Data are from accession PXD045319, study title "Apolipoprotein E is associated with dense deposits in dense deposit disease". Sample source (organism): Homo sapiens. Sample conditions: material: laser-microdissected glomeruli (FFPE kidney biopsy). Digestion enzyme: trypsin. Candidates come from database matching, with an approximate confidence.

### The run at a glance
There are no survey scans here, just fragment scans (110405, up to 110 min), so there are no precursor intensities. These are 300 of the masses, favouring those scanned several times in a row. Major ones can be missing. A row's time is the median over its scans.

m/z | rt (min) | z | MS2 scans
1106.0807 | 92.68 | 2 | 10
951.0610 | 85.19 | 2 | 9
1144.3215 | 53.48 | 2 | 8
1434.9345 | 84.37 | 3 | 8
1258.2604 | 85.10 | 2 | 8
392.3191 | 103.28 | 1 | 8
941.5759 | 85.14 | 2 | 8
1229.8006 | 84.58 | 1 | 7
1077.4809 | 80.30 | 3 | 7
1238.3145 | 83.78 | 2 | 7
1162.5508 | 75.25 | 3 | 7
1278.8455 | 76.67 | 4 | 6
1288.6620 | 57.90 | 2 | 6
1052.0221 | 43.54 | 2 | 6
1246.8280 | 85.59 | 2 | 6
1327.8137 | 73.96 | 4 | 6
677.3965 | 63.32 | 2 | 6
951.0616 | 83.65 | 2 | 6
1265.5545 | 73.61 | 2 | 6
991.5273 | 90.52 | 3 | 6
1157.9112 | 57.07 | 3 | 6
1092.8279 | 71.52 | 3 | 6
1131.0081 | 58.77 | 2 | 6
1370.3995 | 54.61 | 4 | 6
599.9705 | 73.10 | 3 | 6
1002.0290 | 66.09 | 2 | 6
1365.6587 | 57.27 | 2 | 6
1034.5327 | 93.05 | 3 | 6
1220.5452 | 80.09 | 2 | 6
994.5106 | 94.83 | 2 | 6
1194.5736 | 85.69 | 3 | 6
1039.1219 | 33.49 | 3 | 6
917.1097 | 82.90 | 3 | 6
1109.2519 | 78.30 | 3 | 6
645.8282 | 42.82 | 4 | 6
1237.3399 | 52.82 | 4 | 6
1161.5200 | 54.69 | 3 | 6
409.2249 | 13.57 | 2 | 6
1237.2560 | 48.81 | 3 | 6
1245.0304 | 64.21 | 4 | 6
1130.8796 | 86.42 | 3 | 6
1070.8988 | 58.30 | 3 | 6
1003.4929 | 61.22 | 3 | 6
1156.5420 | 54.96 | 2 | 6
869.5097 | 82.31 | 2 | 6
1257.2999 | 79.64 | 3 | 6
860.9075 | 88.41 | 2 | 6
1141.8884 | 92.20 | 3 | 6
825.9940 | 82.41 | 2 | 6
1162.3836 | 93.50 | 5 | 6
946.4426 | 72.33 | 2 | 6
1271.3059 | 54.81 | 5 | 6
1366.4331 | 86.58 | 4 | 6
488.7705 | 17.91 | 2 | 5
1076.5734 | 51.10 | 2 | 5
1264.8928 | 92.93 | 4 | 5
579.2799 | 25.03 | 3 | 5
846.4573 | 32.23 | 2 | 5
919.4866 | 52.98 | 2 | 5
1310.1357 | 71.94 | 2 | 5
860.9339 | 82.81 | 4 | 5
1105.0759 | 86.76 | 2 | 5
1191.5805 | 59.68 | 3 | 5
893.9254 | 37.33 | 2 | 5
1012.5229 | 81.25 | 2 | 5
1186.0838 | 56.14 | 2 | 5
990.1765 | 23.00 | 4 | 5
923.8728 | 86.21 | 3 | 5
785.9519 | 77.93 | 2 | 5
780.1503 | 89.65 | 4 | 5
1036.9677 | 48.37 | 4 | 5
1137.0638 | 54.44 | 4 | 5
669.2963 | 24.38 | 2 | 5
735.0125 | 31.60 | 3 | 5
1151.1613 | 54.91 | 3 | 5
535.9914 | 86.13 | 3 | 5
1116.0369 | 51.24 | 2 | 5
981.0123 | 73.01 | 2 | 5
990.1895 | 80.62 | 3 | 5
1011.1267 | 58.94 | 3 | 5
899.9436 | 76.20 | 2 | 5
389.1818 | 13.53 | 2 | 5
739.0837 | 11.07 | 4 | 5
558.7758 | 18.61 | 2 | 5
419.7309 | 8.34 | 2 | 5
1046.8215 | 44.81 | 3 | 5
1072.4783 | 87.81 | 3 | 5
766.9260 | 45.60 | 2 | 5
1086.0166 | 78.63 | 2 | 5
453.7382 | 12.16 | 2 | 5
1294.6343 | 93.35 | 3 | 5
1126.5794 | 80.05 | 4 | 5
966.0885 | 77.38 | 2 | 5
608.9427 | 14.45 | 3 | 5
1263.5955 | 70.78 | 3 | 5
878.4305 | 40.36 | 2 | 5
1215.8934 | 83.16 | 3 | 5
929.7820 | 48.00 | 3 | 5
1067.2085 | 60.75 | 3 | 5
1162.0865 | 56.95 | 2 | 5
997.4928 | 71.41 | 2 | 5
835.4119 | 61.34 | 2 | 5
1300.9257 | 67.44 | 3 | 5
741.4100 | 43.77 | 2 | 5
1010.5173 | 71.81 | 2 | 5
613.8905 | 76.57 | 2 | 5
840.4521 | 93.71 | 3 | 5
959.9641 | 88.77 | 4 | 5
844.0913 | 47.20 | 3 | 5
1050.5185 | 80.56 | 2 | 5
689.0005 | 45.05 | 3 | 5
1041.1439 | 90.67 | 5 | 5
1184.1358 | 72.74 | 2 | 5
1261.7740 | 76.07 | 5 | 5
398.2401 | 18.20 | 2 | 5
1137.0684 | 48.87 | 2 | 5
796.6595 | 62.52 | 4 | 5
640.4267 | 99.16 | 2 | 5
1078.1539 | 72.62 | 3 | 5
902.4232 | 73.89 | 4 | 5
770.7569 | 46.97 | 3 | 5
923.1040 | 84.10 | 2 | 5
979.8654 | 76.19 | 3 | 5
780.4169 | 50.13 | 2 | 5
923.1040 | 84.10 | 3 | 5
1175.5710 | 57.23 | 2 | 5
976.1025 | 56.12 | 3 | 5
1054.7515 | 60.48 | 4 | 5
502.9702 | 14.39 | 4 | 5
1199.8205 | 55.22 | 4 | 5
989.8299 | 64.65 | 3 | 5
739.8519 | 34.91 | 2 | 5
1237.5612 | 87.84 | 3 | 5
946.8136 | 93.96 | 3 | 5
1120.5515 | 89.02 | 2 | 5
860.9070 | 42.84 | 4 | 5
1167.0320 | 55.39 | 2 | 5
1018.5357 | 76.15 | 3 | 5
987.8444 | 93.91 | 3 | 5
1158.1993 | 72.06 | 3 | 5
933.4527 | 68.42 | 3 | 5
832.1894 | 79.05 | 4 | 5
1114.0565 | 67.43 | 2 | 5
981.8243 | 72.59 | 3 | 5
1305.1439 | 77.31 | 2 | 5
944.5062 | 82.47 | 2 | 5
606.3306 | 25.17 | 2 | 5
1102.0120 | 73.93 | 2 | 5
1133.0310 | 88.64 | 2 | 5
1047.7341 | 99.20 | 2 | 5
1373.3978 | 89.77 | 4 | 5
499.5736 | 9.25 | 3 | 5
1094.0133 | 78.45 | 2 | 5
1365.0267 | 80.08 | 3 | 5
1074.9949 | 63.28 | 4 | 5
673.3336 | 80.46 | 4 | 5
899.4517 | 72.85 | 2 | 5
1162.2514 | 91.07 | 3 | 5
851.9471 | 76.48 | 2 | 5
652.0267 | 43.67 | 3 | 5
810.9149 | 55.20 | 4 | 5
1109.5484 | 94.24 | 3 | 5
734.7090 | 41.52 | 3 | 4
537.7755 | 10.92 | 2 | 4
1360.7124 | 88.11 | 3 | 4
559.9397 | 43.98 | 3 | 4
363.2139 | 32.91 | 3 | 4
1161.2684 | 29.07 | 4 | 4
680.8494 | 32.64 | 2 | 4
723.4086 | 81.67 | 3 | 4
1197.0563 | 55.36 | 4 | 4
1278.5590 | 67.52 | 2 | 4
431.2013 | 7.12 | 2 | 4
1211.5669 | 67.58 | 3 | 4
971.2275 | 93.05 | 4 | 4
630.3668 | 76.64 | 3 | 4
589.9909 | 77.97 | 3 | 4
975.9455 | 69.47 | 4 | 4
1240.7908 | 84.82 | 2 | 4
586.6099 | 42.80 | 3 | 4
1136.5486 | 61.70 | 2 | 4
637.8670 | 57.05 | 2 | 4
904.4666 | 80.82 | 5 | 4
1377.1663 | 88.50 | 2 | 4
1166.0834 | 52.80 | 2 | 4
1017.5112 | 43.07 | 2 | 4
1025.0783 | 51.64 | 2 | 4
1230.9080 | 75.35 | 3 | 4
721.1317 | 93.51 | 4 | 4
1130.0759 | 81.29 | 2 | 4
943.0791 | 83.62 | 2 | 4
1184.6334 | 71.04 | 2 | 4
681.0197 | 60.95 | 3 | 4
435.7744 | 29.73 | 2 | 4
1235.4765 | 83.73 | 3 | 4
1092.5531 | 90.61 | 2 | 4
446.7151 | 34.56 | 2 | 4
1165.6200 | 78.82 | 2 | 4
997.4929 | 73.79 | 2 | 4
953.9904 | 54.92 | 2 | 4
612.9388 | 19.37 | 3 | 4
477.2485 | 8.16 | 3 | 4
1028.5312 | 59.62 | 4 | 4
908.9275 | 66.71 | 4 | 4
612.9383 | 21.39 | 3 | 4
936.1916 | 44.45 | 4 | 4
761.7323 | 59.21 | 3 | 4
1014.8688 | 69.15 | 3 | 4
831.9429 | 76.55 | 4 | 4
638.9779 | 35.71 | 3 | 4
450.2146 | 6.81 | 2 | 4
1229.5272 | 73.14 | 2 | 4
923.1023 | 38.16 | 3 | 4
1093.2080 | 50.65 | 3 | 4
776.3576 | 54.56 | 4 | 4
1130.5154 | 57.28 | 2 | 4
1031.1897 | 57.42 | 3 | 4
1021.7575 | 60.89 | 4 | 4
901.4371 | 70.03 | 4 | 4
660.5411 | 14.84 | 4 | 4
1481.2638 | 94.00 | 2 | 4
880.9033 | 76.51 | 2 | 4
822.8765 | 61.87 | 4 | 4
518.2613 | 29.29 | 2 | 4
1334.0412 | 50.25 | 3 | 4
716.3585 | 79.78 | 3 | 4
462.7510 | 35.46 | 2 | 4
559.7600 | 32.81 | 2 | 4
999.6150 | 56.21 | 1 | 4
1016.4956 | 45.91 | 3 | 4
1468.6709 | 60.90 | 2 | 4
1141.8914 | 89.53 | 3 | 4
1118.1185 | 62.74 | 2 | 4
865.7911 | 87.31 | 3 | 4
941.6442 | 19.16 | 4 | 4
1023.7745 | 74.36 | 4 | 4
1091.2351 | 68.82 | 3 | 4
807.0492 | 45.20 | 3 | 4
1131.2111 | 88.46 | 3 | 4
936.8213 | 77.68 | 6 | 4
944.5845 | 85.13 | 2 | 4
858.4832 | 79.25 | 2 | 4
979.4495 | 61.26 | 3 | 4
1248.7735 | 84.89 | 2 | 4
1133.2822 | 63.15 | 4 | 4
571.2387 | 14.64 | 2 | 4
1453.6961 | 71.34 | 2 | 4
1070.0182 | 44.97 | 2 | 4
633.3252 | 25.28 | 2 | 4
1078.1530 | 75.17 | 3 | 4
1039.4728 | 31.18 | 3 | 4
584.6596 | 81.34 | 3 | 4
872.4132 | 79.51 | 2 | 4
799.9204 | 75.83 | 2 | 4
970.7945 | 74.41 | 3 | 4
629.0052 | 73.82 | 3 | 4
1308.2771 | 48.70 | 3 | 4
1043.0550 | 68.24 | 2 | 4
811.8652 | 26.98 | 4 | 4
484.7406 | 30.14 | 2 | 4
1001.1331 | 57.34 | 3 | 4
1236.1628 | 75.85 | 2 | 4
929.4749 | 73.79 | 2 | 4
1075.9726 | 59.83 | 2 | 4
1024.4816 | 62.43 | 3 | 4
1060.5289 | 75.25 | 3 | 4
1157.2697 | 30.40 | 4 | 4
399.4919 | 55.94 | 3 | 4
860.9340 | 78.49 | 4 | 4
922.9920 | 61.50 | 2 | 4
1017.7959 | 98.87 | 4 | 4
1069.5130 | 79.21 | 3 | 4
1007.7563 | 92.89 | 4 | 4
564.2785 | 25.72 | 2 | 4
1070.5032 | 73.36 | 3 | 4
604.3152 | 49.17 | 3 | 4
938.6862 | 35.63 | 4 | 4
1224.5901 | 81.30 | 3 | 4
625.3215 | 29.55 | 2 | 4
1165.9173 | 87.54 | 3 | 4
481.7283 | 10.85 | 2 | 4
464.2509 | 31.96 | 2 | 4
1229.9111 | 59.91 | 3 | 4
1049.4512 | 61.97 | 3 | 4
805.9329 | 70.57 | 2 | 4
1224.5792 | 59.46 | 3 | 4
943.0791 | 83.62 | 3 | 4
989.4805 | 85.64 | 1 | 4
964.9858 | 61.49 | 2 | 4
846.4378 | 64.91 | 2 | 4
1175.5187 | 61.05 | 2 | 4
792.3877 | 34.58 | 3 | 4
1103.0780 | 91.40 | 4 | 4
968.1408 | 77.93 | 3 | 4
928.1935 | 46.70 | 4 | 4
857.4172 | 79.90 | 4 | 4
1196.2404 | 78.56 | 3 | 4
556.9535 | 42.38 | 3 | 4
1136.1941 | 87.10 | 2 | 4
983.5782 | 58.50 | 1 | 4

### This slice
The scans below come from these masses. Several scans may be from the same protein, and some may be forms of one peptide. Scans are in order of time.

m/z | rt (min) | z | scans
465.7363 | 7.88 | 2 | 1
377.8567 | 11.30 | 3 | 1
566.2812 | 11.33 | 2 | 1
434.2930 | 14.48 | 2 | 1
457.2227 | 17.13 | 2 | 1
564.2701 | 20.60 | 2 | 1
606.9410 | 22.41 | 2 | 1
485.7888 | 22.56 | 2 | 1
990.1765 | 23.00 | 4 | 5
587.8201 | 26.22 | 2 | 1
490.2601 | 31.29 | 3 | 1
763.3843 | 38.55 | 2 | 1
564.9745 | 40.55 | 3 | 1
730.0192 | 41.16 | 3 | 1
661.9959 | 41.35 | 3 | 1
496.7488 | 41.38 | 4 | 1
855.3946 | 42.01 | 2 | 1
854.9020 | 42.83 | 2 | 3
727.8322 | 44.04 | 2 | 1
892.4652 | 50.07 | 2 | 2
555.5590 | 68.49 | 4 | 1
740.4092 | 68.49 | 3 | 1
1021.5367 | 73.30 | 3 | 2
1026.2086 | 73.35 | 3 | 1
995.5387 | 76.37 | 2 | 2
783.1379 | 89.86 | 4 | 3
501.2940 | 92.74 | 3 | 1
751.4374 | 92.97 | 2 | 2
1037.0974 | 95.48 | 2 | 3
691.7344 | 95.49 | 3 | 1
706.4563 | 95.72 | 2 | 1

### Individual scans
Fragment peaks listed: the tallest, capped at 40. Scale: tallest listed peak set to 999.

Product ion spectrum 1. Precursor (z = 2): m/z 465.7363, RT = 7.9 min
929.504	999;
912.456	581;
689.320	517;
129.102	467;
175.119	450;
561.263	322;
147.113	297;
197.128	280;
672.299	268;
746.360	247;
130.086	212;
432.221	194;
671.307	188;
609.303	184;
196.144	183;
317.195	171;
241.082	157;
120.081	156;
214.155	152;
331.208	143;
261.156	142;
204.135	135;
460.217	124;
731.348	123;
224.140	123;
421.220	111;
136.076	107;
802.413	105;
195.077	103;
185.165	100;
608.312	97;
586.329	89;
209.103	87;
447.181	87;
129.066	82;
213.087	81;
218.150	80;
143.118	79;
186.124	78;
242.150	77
Annotation:
* 175.119 = y1
* 214.155 = a2
* 224.140 = b2-H2O
* 242.150 = b2
* 317.195 = y3
* 432.221 = y4
* 561.263 = y5
* 671.307 = y6-H2O
* 672.299 = y6-NH3
* 689.320 = y6
* 802.413 = y7
Call: QLQEDAAR 99%
Source protein: Spectrin beta chain, non-erythrocytic 1 (SPTBN1, Q01082)

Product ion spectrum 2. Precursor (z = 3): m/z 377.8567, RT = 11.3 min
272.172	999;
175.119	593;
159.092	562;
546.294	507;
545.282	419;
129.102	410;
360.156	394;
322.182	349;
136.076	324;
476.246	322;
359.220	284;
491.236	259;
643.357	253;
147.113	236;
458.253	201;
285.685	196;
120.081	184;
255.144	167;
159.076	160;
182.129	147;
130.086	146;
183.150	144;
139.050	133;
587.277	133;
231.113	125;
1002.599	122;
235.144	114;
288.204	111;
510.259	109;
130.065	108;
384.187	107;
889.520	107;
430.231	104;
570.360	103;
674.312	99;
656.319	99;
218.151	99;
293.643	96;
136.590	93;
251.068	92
Annotation:
* 136.590 = y2++
* 159.092 = Imm-W
* 175.119 = y1
* 255.144 = y2-NH3
* 272.172 = y2
* 384.187 = b4-H2O
* 458.253 = y3
* 545.282 = y4
* 587.277 = b6
* 656.319 = y5-NH3
* 674.312 = b7
Call: KGESGQSWPR 90%
Source protein: Prostaglandin E synthase 3 (PTGES3, Q15185)

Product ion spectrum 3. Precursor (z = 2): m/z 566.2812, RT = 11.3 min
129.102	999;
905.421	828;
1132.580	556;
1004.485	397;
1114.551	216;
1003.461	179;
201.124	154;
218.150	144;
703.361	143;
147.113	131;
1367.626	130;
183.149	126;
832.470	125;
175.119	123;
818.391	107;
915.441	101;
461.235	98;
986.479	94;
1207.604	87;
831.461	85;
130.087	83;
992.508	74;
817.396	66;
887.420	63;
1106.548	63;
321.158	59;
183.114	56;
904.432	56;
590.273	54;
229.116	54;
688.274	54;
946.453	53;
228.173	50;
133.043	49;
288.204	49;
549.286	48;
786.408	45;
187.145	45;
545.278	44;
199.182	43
Annotation:
* 175.119 = y1
* 817.396 = y7
* 1003.461 = y9
Call: KGESGQSWPR 90%
Source protein: Prostaglandin E synthase 3 (PTGES3, Q15185)
Probable second peptide in the scan: KVSDLENEAK, 2+, precursor 566.80. Ions: y1 147.113, y2 218.150, b2 228.173, y4 461.235, y6 703.361, y7 818.391, y8 905.421, b8 915.441, b9 986.479, y9 1004.485

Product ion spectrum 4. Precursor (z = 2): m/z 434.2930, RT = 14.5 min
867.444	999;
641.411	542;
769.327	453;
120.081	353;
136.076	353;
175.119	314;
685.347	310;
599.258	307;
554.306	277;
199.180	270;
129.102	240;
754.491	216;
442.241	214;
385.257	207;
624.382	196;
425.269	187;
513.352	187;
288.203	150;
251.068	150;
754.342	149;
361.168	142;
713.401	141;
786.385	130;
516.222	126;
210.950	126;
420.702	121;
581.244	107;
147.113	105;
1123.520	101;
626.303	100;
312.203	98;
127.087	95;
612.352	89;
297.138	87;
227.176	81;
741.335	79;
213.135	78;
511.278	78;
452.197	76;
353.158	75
Annotation:
* 175.119 = y1
* 199.180 = a2
* 227.176 = b2
* 288.203 = y2
* 385.257 = y3
* 513.352 = y4
* 624.382 = y5-NH3
* 641.411 = y5
* 754.491 = y6
Call: LLQKPLR 99%
Source protein: C-type mannose receptor 2 (MRC2, Q9UBG0)
Probable second peptide in the scan: HTNYTMEHIR, 3+, precursor 434.54. Ions: b3 353.158, b4 516.222, y4 554.306, y5 685.347

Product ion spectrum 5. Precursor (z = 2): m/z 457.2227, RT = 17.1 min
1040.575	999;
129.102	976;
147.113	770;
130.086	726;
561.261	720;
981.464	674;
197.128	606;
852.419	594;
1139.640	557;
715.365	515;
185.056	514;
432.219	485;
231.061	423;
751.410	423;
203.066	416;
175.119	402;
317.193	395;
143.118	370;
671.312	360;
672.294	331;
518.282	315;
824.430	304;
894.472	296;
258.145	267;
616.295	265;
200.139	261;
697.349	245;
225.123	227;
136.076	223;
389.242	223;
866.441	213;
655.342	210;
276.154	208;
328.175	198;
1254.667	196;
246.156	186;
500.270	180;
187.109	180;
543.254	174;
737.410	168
Relative to scan 1, this peptide measures about 17.03 Da lighter. Recurring here: that scan's y1, y3, y4 and y5. Moved by the same mass: that scan's b2 to 225.123.
Annotation:
* 175.119 = y1
* 197.128 = a2
* 225.123 = b2
* 246.156 = y2
* 317.193 = y3
* 432.219 = y4
* 543.254 = y5-H2O
* 561.261 = y5
* 671.312 = y6-H2O
* 672.294 = y6-NH3
Call: [-17.0265]-QLQEDAAR 99%
Source protein: Spectrin beta chain, non-erythrocytic 1 (SPTBN1, Q01082)

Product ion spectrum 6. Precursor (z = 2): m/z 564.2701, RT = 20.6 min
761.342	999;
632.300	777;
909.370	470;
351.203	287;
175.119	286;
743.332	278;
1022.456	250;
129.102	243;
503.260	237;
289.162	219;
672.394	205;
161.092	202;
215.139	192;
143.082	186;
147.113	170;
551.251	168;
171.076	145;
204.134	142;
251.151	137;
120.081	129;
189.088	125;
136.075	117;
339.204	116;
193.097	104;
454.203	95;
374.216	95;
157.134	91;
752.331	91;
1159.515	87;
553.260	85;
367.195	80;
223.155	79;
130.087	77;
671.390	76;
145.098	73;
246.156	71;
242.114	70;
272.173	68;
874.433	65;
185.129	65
Annotation:
* 175.119 = y1
* 246.156 = y2
* 339.204 = a4
* 367.195 = b4
* 374.216 = y3
* 503.260 = y4
* 632.300 = y5
* 743.332 = y6-H2O
* 761.342 = y6
* 874.433 = y7
Call: [-17.0265]-QAALEEEQAR 99%
Source protein: Phosphatidylinositol-binding clathrin assembly protein (PICALM, Q13492)

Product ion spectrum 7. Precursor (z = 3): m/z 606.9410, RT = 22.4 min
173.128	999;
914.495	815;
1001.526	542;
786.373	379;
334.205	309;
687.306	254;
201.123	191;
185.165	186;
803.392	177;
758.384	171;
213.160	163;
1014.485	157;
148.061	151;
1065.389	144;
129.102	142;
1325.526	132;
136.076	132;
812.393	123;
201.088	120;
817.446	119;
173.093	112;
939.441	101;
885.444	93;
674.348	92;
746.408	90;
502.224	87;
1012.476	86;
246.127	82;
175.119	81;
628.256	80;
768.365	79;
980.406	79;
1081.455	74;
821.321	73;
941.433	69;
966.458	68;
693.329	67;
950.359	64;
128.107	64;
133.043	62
Annotation:
* 133.043 = Imm-C(cam)
* 136.076 = Imm-Y
* 175.119 = y1
* 674.348 = y5
* 693.329 = b6
* 786.373 = y6-NH3
* 803.392 = y6
* 966.458 = y7
Call: HELQANC[+57.0215]YEEVK[+27.9949]DR 35%
Source protein: Cofilin-1 (CFL1, P23528), if the peptide is right

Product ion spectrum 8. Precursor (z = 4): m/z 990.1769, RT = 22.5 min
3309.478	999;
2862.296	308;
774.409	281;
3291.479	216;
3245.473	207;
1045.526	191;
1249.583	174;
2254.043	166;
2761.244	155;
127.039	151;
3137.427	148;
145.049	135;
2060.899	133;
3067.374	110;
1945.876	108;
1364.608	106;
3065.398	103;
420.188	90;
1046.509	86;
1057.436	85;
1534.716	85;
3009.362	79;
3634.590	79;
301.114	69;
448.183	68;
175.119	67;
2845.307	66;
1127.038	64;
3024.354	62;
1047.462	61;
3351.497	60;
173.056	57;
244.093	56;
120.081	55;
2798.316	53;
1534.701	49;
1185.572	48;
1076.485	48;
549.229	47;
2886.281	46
Annotation: no ion series assigned
Call: not identified

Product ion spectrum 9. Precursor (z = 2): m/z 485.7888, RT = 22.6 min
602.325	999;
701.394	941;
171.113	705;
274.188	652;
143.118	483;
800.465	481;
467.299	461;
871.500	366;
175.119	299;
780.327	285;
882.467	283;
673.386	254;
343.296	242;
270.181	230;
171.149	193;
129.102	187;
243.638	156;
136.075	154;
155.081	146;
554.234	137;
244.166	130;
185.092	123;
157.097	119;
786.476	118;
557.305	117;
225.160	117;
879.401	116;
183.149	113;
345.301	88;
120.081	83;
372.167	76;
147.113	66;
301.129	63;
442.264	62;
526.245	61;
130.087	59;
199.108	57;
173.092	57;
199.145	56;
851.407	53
Annotation:
* 143.118 = a2
* 171.113 = b2
* 171.149 = VV-CO internal
* 175.119 = y1
* 199.145 = VV internal
* 270.181 = b3
* 602.325 = y5
* 701.394 = y6
* 800.465 = y7
* 871.500 = y8
Call: VAVVN[+0.9840]QIAR 60%; or VAVVNQ[+0.9840]IAR 35%
Source protein: Spectrin beta chain, non-erythrocytic 1 (SPTBN1, Q01082)

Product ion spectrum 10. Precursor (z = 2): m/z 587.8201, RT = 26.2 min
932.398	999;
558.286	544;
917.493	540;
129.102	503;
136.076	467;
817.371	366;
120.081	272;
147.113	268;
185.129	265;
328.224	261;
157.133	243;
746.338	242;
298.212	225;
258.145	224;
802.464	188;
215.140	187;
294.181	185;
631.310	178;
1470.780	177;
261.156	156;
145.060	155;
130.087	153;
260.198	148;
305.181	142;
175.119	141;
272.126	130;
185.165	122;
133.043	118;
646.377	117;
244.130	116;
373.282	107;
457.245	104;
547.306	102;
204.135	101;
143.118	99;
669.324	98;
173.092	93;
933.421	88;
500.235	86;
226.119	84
Annotation:
* 129.102 = y1-H2O
* 130.087 = y1-NH3
* 147.113 = y1
* 204.135 = y2
* 258.145 = b2
* 272.126 = DGV internal
* 305.181 = y3
* 547.306 = y5
* 646.377 = y6
* 802.464 = y8
* 917.493 = y9
Call: TK[+27.9949]DGVVEITGK 80%; or [+27.9949]-TKDGVVEITGK 5%
Source protein: Heat shock protein beta-1 (HSPB1, P04792)

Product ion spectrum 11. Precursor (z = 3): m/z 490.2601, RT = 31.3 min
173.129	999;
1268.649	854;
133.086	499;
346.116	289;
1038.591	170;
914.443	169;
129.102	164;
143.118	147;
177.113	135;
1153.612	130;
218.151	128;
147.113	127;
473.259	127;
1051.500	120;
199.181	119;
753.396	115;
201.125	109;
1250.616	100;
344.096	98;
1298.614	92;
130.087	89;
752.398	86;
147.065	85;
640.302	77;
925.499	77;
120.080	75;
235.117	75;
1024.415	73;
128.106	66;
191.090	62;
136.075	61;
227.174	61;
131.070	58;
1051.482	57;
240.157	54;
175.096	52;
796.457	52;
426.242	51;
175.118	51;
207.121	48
Annotation:
* 129.102 = y1-H2O
* 130.087 = y1-NH3
* 147.113 = y1
* 173.129 = a2
* 201.125 = b2
* 218.151 = y2
* 426.242 = y4
* 796.457 = y7
* 925.499 = y8
* 1038.591 = y9
* 1153.612 = y10
* 1250.616 = y11-H2O
* 1268.649 = y11
Call: SIDDLEEK[+14.0157]VAHAK 70%; or SIDDLEE[+14.0157]KVAHAK 15%
Source protein: Isoform 3 of Tropomyosin alpha-1 chain (TPM1, P09493-3) (or a close relative)

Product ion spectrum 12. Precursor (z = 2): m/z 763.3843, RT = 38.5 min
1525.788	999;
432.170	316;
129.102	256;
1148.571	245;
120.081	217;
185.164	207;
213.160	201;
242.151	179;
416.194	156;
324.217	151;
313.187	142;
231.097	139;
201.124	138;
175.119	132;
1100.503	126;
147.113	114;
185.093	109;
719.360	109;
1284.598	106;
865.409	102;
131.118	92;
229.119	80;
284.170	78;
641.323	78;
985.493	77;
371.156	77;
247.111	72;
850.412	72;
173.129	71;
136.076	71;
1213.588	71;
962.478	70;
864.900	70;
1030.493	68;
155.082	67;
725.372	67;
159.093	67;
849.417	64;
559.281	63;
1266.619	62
Annotation:
* 129.102 = y1-H2O
* 147.113 = y1
* 159.093 = Imm-W
* 242.151 = b2
* 284.170 = y2
* 313.187 = b3
* 641.323 = y5
* 985.493 = y8
* 1100.503 = y9
* 1213.588 = y10
* 1266.619 = y11-H2O
* 1284.598 = y11
Call: LQALDTGWN[+0.9840]ELHK 90%
Source protein: Spectrin beta chain, non-erythrocytic 1 (SPTBN1, Q01082)

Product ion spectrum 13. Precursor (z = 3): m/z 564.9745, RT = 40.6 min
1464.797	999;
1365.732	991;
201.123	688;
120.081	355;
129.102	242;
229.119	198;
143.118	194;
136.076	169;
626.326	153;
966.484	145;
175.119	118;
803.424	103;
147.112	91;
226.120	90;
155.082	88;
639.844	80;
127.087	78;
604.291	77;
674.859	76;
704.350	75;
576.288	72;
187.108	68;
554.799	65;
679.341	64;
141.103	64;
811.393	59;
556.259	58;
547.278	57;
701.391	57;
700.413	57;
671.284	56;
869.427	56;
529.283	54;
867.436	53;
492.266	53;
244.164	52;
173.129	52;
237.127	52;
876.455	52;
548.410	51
Annotation:
* 136.076 = Imm-Y
* 175.119 = y1
* 187.108 = VS internal
* 201.123 = a2
* 229.119 = b2
* 554.799 = y8++
* 576.288 = y4
* 639.844 = y10++
* 674.859 = y11-NH3++
* 704.350 = y5
* 803.424 = y6
* 966.484 = y7
* 1365.732 = y11
* 1464.797 = y12
Call: DIVSGLK[+14.0157]YVQHTYR 90%
Source protein: Rho GDP-dissociation inhibitor 2 (ARHGDIB, P52566)

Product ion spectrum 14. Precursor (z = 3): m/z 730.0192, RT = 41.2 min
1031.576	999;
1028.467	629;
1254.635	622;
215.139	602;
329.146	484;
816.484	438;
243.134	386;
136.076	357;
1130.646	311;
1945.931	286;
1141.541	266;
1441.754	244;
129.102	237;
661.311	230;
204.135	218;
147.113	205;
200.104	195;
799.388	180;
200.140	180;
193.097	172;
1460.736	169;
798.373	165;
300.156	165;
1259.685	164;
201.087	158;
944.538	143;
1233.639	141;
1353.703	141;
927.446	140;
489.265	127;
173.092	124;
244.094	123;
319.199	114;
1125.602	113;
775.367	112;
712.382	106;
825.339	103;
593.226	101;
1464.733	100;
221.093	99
Annotation:
* 129.102 = y1-H2O
* 136.076 = Imm-Y
* 147.113 = y1
* 193.097 = GY-CO internal
* 204.135 = y2
* 215.139 = a2
* 221.093 = GY internal
* 243.134 = b2
* 244.094 = DQ internal
* 300.156 = b3
* 489.265 = y5
* 661.311 = y7
* 798.373 = y8
* 1028.467 = y10
* 1141.541 = y11
* 1254.635 = y12
* 1353.703 = y13
* 1464.733 = y14-NH3
* 1945.931 = y18
Call: IEGYEDQVLITEHGDLGN[+0.9840]GK 95%
Source protein: F-actin-capping protein subunit alpha-2 (CAPZA2, P47755)

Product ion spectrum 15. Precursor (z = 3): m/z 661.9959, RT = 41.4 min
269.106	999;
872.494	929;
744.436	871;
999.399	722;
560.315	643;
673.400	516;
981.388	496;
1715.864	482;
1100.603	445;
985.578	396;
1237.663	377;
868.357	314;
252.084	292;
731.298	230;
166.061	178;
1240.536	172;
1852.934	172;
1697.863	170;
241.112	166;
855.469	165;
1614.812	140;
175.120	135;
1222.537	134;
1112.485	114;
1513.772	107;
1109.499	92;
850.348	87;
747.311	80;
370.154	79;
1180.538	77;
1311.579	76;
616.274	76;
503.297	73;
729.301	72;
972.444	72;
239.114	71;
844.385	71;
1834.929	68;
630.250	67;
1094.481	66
Annotation:
* 175.120 = y1
* 239.114 = HT internal
* 241.112 = a2
* 269.106 = b2
* 370.154 = b3
* 503.297 = y4
* 560.315 = y5
* 673.400 = y6
* 729.301 = b6-H2O
* 744.436 = y7
* 747.311 = b6
* 855.469 = y8-NH3
* 872.494 = y8
* 981.388 = b8-H2O
* 985.578 = y9
* 999.399 = b8
* 1094.481 = b9-H2O
* 1100.603 = y10
* 1112.485 = b9
* 1222.537 = b10-H2O
* 1237.663 = y11
* 1240.536 = b10
* 1311.579 = b11
* 1513.772 = y13
* 1614.812 = y14
* 1697.863 = y15-H2O
* 1715.864 = y15
* 1834.929 = y16-H2O
* 1852.934 = y16
Call: MHTTFEHDIQALGTQVR 99%
Source protein: Spectrin beta chain, non-erythrocytic 1 (SPTBN1, Q01082)

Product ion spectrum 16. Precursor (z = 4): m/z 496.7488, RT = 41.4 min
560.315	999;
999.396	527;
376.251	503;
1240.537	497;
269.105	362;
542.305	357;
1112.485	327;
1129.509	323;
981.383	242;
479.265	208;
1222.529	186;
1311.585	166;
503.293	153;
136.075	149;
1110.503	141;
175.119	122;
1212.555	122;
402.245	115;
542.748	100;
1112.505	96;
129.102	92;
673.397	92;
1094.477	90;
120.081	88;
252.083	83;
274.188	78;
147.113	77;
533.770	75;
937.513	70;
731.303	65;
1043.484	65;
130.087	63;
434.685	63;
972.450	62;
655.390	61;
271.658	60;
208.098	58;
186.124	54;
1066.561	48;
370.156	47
Same neutral mass as scan 15, at another charge and at about the same time. Shared peaks include scan 15's b8, b9, b10, b11, y1, y4, y5 and y6.
Annotation:
* 120.081 = Imm-F
* 175.119 = y1
* 269.105 = b2
* 271.658 = y5-H2O++
* 274.188 = y2
* 370.156 = b3
* 402.245 = y3
* 503.293 = y4
* 542.305 = y5-H2O
* 560.315 = y5
* 655.390 = y6-H2O
* 673.397 = y6
* 981.383 = b8-H2O
* 999.396 = b8
* 1094.477 = b9-H2O
* 1112.485 = b9
* 1222.529 = b10-H2O
* 1240.537 = b10
* 1311.585 = b11
Call: MHTTFEHDIQALGTQVR 99%
Source protein: Spectrin beta chain, non-erythrocytic 1 (SPTBN1, Q01082)

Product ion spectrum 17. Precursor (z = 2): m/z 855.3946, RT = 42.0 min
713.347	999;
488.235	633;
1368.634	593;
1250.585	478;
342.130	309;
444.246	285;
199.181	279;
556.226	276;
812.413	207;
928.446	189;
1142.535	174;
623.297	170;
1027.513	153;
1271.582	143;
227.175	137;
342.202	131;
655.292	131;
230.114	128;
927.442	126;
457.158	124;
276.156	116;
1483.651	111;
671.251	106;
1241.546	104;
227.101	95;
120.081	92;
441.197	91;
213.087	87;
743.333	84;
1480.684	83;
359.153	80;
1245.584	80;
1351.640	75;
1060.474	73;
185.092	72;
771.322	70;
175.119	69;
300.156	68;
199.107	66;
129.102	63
Annotation:
* 120.081 = Imm-F
* 175.119 = y1
* 213.087 = b2-NH3
* 230.114 = b2
* 342.130 = b3-NH3
* 359.153 = b3
* 1250.585 = y11
* 1351.640 = y12
* 1480.684 = y13
Call: TQETPSAQMEGFLN[+0.9840]R 30%; or TQETPSAQ[+0.9840]MEGFLNR 30%
Source protein: Spectrin beta chain, non-erythrocytic 1 (SPTBN1, Q01082), if the peptide is right

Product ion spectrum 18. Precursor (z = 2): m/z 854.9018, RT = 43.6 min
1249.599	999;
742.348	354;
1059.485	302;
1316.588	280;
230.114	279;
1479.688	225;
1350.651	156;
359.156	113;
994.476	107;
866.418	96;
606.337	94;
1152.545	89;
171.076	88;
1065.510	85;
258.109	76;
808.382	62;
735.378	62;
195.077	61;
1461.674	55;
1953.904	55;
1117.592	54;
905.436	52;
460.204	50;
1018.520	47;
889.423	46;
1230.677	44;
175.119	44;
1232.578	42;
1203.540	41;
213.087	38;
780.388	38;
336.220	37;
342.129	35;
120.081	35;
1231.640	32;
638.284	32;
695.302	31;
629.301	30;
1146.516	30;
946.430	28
Annotation:
* 120.081 = Imm-F
* 175.119 = y1
* 213.087 = b2-NH3
* 230.114 = b2
* 258.109 = QE internal
* 342.129 = b3-NH3
* 359.156 = b3
* 460.204 = b4
* 606.337 = y5
* 735.378 = y6
* 866.418 = y7
* 994.476 = y8
* 1065.510 = y9
* 1152.545 = y10
* 1232.578 = y11-NH3
* 1249.599 = y11
* 1350.651 = y12
* 1461.674 = y13-H2O
* 1479.688 = y13
Call: TQETPSAQMEGFLNR 99%
Source protein: Spectrin beta chain, non-erythrocytic 1 (SPTBN1, Q01082)

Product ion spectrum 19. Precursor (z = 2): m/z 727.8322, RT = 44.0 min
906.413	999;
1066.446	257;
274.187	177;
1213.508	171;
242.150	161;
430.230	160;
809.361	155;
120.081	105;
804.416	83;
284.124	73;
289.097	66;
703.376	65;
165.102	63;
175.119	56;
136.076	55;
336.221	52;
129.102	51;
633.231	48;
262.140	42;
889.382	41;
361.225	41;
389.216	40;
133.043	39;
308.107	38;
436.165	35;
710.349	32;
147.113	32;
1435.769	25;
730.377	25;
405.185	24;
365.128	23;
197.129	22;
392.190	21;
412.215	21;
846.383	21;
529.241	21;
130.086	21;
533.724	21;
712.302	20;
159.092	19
Annotation:
* 120.081 = Imm-F
* 133.043 = Imm-C(cam)
* 136.076 = Imm-Y
* 175.119 = y1
* 242.150 = b3
* 274.187 = y2
* 308.107 = FC[+57.0215] internal
* 361.225 = a4
* 389.216 = b4
* 405.185 = y6++
* 533.724 = y8++
* 633.231 = PPC[+57.0215]YD internal
* 712.302 = y5
* 809.361 = y6
* 889.382 = y7-NH3
* 906.413 = y7
* 1066.446 = b9
* 1213.508 = y9
Call: GAIFC[+57.0215]PPC[+57.0215]YDVR 99%
Source protein: PDZ and LIM domain protein 7 (PDLIM7, Q9NR12)

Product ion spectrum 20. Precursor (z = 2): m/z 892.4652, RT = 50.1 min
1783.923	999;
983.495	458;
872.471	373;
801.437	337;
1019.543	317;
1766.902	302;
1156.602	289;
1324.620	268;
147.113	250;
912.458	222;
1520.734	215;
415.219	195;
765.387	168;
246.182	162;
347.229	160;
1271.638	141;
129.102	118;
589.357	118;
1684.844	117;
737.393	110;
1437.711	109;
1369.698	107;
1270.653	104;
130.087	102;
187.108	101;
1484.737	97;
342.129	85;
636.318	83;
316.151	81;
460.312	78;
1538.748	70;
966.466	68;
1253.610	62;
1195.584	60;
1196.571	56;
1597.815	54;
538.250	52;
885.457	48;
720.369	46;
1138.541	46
Annotation:
* 129.102 = y1-H2O
* 130.087 = y1-NH3
* 147.113 = y1
* 187.108 = b2
* 246.182 = y2
* 316.151 = SLD internal
* 342.129 = PDE internal
* 347.229 = y3
* 415.219 = b4
* 460.312 = y4
* 589.357 = y5
* 737.393 = a7
* 765.387 = b7
* 801.437 = y7
* 872.471 = y8
* 912.458 = b8
* 966.466 = b9-NH3
* 983.495 = b9
* 1019.543 = y9
* 1156.602 = y10
* 1195.584 = b11
* 1253.610 = y11-NH3
* 1270.653 = y11
* 1324.620 = b12
* 1437.711 = b13
* 1484.737 = y13
* 1520.734 = b14-H2O
* 1538.748 = b14
* 1597.815 = y14
* 1684.844 = y15
* 1783.923 = parent
Call: VSLDVNHFAPDELTVK 99%
Source protein: Heat shock protein beta-1 (HSPB1, P04792)

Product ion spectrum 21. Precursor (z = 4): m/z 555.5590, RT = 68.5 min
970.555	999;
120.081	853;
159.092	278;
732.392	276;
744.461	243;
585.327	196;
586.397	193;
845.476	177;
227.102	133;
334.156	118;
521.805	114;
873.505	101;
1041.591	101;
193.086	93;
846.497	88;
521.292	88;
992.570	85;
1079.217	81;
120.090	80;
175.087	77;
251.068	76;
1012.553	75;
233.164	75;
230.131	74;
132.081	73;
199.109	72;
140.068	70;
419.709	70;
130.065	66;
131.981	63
Annotation:
* 120.081 = Imm-F
* 159.092 = Imm-W
* 199.109 = PE-CO internal
* 227.102 = PE internal
* 334.156 = FW internal
* 585.327 = b5
* 586.397 = y5
* 732.392 = b6
* 744.461 = y7
* 845.476 = b7
* 873.505 = y8
* 970.555 = y9
* 1041.591 = y10
Call: KEDLVFIFWAPESAPLK[+14.0157]SK 35%
Source protein: Cofilin-1 (CFL1, P23528) (or a close relative), if the peptide is right

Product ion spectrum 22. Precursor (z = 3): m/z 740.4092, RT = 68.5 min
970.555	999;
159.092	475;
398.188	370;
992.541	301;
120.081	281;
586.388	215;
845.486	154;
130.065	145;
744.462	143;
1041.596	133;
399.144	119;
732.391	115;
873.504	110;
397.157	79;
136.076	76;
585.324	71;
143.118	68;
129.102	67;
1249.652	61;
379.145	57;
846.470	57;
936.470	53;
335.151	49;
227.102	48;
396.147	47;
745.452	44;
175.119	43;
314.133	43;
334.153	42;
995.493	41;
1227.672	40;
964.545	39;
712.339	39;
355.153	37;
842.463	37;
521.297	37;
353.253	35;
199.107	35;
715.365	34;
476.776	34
Annotation:
* 120.081 = Imm-F
* 129.102 = y1-H2O
* 159.092 = Imm-W
* 199.107 = PE-CO internal
* 227.102 = PE internal
* 314.133 = PES internal
* 334.153 = FW internal
* 353.253 = PLK[+14.0157] internal
* 476.776 = y9-H2O++
* 521.297 = y10++
* 585.324 = b5
* 586.388 = y5
* 715.365 = b6-NH3
* 732.391 = b6
* 744.462 = y7
* 845.486 = b7
* 873.504 = y8
* 964.545 = a8
* 970.555 = y9
* 992.541 = b8
* 1041.596 = y10
* 1227.672 = y11
* 1249.652 = b10
Call: KEDLVFIFWAPESAPLK[+14.0157]SK 70%; or KEDLVFIFWAPESAPLKSK[+14.0157] 15%
Source protein: Cofilin-1 (CFL1, P23528) (or a close relative)

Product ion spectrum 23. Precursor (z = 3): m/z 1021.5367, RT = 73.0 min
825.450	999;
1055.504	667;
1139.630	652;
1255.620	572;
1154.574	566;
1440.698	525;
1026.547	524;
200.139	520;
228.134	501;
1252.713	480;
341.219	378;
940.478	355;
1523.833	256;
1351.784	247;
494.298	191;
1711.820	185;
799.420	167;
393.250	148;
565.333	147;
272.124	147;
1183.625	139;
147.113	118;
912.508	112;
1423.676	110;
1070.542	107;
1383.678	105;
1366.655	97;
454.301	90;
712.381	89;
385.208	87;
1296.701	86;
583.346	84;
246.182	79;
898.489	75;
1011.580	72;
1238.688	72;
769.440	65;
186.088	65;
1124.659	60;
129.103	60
Annotation:
* 129.103 = y1-H2O
* 147.113 = y1
* 186.088 = GQ internal
* 200.139 = a2
* 228.134 = b2
* 246.182 = y2
* 272.124 = VGD internal
* 341.219 = b3
* 385.208 = LVGD internal
* 393.250 = y3
* 454.301 = b4
* 494.298 = y4
* 565.333 = y5
* 583.346 = b5
* 712.381 = b6
* 825.450 = y7
* 940.478 = y8
* 1026.547 = b9
* 1055.504 = y9
* 1139.630 = b10
* 1154.574 = y10
* 1252.713 = b11
* 1255.620 = y11
* 1351.784 = b12
* 1366.655 = y12-NH3
* 1383.678 = y12
* 1423.676 = y13-NH3
* 1440.698 = y13
* 1523.833 = b14
* 1711.820 = y16
Call: NIILEEGKEILVGDVGQTVDDPYATFVK 99%
Source protein: Cofilin-1 (CFL1, P23528)

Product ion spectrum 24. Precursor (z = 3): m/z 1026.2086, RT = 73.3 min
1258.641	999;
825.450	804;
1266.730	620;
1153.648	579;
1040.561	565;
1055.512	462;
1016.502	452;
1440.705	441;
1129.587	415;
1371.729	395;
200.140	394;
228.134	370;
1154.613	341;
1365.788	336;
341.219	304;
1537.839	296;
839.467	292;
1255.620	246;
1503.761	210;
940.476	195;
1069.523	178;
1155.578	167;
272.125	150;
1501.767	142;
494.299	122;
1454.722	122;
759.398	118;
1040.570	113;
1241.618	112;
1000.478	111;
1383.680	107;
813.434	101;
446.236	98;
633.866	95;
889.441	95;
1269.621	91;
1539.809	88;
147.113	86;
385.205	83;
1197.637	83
Relative to scan 23, the neutral mass is about 14.02 Da heavier. Shared peaks include scan 23's y1, y4, y7, y8, y9, y11, y12 and y13. Shifted by that mass: that scan's b9 to 1040.561, b10 to 1153.648, b11 to 1266.730, b12 to 1365.788, b14 to 1537.839.
Annotation:
* 147.113 = y1
* 200.140 = a2
* 228.134 = b2
* 272.125 = VGD internal
* 341.219 = b3
* 385.205 = LVGD internal
* 494.299 = y4
* 633.866 = b11++
* 825.450 = y7
* 940.476 = y8
* 1040.561 = b9
* 1055.512 = y9
* 1153.648 = b10
* 1154.613 = y21++
* 1255.620 = y11
* 1266.730 = b11
* 1365.788 = b12
* 1383.680 = y12
* 1440.705 = y13
* 1537.839 = b14
Call: NIILEEGK[+14.0157]EILVGDVGQTVDDPYATFVK 65%; or NIILEEGKE[+14.0157]ILVGDVGQTVDDPYATFVK 15%
Source protein: Cofilin-1 (CFL1, P23528), if the peptide is right

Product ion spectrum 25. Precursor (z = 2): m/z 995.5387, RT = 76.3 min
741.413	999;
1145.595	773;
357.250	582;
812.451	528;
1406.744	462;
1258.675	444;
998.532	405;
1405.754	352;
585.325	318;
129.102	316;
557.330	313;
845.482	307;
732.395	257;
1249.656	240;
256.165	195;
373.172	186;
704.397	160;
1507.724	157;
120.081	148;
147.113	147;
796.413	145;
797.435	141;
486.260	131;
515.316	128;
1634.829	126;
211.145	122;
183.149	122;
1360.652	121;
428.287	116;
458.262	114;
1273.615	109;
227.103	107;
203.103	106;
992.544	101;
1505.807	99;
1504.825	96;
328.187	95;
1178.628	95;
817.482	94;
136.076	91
Annotation:
* 120.081 = Imm-F
* 129.102 = y1-H2O
* 147.113 = y1
* 183.149 = PL-CO internal
* 211.145 = PL internal
* 227.103 = PE internal
* 328.187 = DLV internal
* 357.250 = y3
* 373.172 = b3
* 428.287 = y4
* 458.262 = a4
* 486.260 = b4
* 515.316 = y5
* 557.330 = a5
* 585.325 = b5
* 704.397 = a6
* 732.395 = b6
* 741.413 = y7
* 812.451 = y8
* 817.482 = a7
* 845.482 = b7
* 992.544 = b8
* 998.532 = y9
* 1145.595 = y10
* 1178.628 = b9
* 1249.656 = b10
* 1258.675 = y11
* 1405.754 = y12
* 1504.825 = y13
Call: KEDLVFIFWAPESAPLK 99%
Source protein: Cofilin-1 (CFL1, P23528) (or a close relative)

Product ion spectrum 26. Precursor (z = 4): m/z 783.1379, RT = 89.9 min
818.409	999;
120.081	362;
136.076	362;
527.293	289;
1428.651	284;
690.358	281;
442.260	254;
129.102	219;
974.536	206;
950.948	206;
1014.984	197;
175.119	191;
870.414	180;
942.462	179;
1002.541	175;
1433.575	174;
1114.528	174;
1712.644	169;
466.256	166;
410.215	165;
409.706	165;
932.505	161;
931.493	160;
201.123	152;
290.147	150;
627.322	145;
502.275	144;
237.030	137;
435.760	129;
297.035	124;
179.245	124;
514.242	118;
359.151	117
Annotation:
* 136.076 = Imm-Y
* 175.119 = y1
* 201.123 = LS internal
* 290.147 = y2
* 409.706 = b7++
* 466.256 = b8++
* 514.242 = y4
* 527.293 = b5
* 627.322 = y5
* 690.358 = b6
* 818.409 = b7
* 870.414 = y7
* 931.493 = b8
* 974.536 = a9
* 1002.541 = b9
* 1014.984 = y17++
* 1114.528 = y9
* 1428.651 = y12
Call: RLEAGYQIAVETEQIGQEMLENLSHDR 99%
Source protein: Vesicle transport through interaction with t-SNAREs homolog 1A (VTI1A, Q96AJ9)

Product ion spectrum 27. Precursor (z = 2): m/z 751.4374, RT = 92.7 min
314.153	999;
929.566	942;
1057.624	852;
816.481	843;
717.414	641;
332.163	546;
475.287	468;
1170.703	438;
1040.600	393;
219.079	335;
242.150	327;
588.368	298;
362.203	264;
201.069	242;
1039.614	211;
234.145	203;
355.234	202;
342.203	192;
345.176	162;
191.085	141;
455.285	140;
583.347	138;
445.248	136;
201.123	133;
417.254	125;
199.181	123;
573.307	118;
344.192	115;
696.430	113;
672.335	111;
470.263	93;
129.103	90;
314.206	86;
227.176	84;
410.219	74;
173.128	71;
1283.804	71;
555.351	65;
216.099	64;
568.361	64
Annotation:
* 129.103 = y1-H2O
* 173.128 = SL-CO internal
* 191.085 = a2
* 199.181 = LL-CO internal
* 201.069 = b2-H2O
* 201.123 = SL internal
* 216.099 = QS internal
* 219.079 = b2
* 227.176 = LL internal
* 234.145 = y2
* 242.150 = LQ internal
* 314.153 = b3-H2O
* 314.206 = SLL internal
* 332.163 = b3
* 342.203 = LVE internal
* 344.192 = y3-H2O
* 345.176 = y3-NH3
* 355.234 = LLQ internal
* 362.203 = y3
* 417.254 = a4
* 445.248 = b4
* 455.285 = LVEI internal
* 470.263 = QLVE internal
* 475.287 = y4
* 573.307 = b5
* 588.368 = y5
* 717.414 = y6
* 816.481 = y7
* 929.566 = y8
* 1039.614 = y9-H2O
* 1040.600 = y9-NH3
* 1057.624 = y9
* 1170.703 = y10
* 1283.804 = y11
Call: MSLLQLVEILQSK 99%
Source protein: Unconventional myosin-Ic (MYO1C, O00159)

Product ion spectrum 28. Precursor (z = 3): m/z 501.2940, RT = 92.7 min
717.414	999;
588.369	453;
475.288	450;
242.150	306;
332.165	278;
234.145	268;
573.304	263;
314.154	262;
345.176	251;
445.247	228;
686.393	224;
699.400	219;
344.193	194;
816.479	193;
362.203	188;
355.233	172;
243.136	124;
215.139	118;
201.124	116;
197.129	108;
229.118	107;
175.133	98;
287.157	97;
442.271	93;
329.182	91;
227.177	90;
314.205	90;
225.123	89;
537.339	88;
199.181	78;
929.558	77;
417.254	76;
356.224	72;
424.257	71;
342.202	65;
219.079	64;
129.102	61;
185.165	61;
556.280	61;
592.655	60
Same neutral mass as scan 27, in a different charge state and at about the same time. Shared peaks include that scan's b5, y2, y3, y4, y5, y6, y7 and y8.
Annotation:
* 129.102 = y1-H2O
* 199.181 = LL-CO internal
* 201.124 = SL internal
* 215.139 = EI-CO internal
* 219.079 = b2
* 225.123 = EI-H2O internal
* 227.177 = LL internal
* 229.118 = VE internal
* 234.145 = y2
* 242.150 = LQ internal
* 243.136 = EI internal
* 314.154 = b3-H2O
* 314.205 = SLL internal
* 329.182 = LQS internal
* 332.165 = b3
* 342.202 = LVE internal
* 344.193 = y3-H2O
* 345.176 = y3-NH3
* 355.233 = LLQ internal
* 362.203 = y3
* 417.254 = a4
* 445.247 = b4
* 475.288 = y4
* 556.280 = b5-NH3
* 573.304 = b5
* 588.369 = y5
* 686.393 = b6
* 699.400 = y6-H2O
* 717.414 = y6
* 816.479 = y7
* 929.558 = y8
Call: MSLLQLVEILQSK 99%
Source protein: Unconventional myosin-Ic (MYO1C, O00159)

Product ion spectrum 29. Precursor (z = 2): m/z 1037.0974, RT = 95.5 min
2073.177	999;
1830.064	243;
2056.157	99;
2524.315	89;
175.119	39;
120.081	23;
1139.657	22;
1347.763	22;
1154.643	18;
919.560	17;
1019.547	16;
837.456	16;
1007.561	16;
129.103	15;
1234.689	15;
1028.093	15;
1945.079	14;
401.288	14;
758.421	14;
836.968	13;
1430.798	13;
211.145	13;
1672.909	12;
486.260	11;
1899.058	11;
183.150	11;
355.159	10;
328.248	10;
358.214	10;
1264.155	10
Annotation:
* 175.119 = y1
* 401.288 = y3
* 836.968 = b13++
* 919.560 = y7
* 1007.561 = b8-H2O
* 1028.093 = parent-H2O++
* 1154.643 = b9
* 1234.689 = y9
* 1347.763 = y10
* 1430.798 = b11
* 1672.909 = b13
* 1830.064 = y14
* 1899.058 = b15
* 1945.079 = y15
* 2073.177 = parent
Call: KDNVIRLWEYLLELLR 99%
Source protein: Spectrin beta chain, non-erythrocytic 1 (SPTBN1, Q01082)

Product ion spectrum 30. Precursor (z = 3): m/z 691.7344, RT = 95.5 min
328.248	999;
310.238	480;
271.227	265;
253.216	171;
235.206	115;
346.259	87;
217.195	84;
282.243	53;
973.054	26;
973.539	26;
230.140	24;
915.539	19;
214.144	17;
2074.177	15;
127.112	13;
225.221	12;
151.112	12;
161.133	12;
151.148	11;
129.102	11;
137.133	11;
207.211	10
Annotation:
* 915.539 = y14++
* 973.054 = y15++
Call: KDNVIRLWEYLLELLR 60%
Source protein: Spectrin beta chain, non-erythrocytic 1 (SPTBN1, Q01082), if the peptide is right

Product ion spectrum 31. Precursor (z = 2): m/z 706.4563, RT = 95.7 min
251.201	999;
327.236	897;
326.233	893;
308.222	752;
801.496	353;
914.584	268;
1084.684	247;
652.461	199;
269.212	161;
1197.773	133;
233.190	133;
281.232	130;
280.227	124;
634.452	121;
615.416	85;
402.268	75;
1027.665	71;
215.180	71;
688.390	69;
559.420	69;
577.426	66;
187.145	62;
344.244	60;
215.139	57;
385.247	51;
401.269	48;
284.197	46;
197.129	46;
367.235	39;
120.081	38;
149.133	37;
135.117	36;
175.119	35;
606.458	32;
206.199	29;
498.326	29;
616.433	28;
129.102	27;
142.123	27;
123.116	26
Annotation:
* 175.119 = y1
* 187.145 = a2
* 197.129 = b2-H2O
* 215.139 = b2
* 284.197 = LGL internal
* 367.235 = b4-H2O
* 385.247 = b4
* 498.326 = b5
* 615.416 = y5
* 801.496 = y6
* 914.584 = y7
* 1027.665 = y8
* 1084.684 = y9
* 1197.773 = y10
Call: LTLGLIWTIILR 99%
Source protein: Spectrin beta chain, non-erythrocytic 1 (SPTBN1, Q01082)

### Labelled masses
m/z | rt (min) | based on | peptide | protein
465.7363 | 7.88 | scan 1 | QLQEDAAR | SPTBN1
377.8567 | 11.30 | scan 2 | KGESGQSWPR | PTGES3
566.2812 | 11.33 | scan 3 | KGESGQSWPR | PTGES3
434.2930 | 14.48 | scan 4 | LLQKPLR | MRC2
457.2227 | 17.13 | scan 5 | [-17.0265]-QLQEDAAR | SPTBN1
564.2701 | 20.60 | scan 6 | [-17.0265]-QAALEEEQAR | PICALM
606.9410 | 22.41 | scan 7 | HELQANC[+57.0215]YEEVK[+27.9949]DR (only a guess) | CFL1, if the peptide is right
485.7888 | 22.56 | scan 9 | VAVVN[+0.9840]QIAR (site uncertain) | SPTBN1
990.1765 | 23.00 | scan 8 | unknown | -
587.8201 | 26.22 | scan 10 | TK[+27.9949]DGVVEITGK (site uncertain) | HSPB1
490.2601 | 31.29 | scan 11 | SIDDLEEK[+14.0157]VAHAK (site uncertain) | TPM1 (or a close relative)
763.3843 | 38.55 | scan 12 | LQALDTGWN[+0.9840]ELHK | SPTBN1
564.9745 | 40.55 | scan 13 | DIVSGLK[+14.0157]YVQHTYR | ARHGDIB
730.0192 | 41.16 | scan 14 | IEGYEDQVLITEHGDLGN[+0.9840]GK | CAPZA2
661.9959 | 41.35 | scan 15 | MHTTFEHDIQALGTQVR | SPTBN1
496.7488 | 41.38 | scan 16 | MHTTFEHDIQALGTQVR | SPTBN1
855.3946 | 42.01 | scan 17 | TQETPSAQMEGFLN[+0.9840]R (only a guess) | SPTBN1, if the peptide is right
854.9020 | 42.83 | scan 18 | TQETPSAQMEGFLNR | SPTBN1
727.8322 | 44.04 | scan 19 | GAIFC[+57.0215]PPC[+57.0215]YDVR | PDLIM7
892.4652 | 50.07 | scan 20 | VSLDVNHFAPDELTVK | HSPB1
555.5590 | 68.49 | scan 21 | KEDLVFIFWAPESAPLK[+14.0157]SK (only a guess) | CFL1 (or a close relative), if the peptide is right
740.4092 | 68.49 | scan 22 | KEDLVFIFWAPESAPLK[+14.0157]SK (site uncertain) | CFL1 (or a close relative)
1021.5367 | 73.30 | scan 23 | NIILEEGKEILVGDVGQTVDDPYATFVK | CFL1
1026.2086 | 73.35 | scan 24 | NIILEEGK[+14.0157]EILVGDVGQTVDDPYATFVK (uncertain) | CFL1, if the peptide is right
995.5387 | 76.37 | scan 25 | KEDLVFIFWAPESAPLK | CFL1 (or a close relative)
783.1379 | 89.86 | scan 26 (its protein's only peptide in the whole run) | RLEAGYQIAVETEQIGQEMLENLSHDR | VTI1A (rests on one peptide)
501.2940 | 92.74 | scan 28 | MSLLQLVEILQSK | MYO1C
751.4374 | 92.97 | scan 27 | MSLLQLVEILQSK | MYO1C
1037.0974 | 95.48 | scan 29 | KDNVIRLWEYLLELLR | SPTBN1
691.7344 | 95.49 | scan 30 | KDNVIRLWEYLLELLR (uncertain) | SPTBN1, if the peptide is right
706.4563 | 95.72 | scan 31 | LTLGLIWTIILR | SPTBN1

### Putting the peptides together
- Scans 1, 5, 9, 12, 15, 16, 18, 29 and 31: 7 peptides of Spectrin beta chain, non-erythrocytic 1 (SPTBN1, Q01082). These scans cover residues 145-156, 503-518, 905-913, 1144-1156, 1845-1869 and 2192-2206 of its 2364 residues. Scans 17 and 30 may belong here too.
- Scans 10 and 20: 2 peptides of Heat shock protein beta-1 (HSPB1, P04792). These scans cover residues 97-123 of its 205 residues.
- Scans 22, 23 and 25: 3 peptides of Cofilin-1 (CFL1, P23528). These scans cover residues 46-73 and 96-114 of its 166 residues. 2 of the peptides could also come from a close relative. Scans 7, 21 and 24 may belong here too.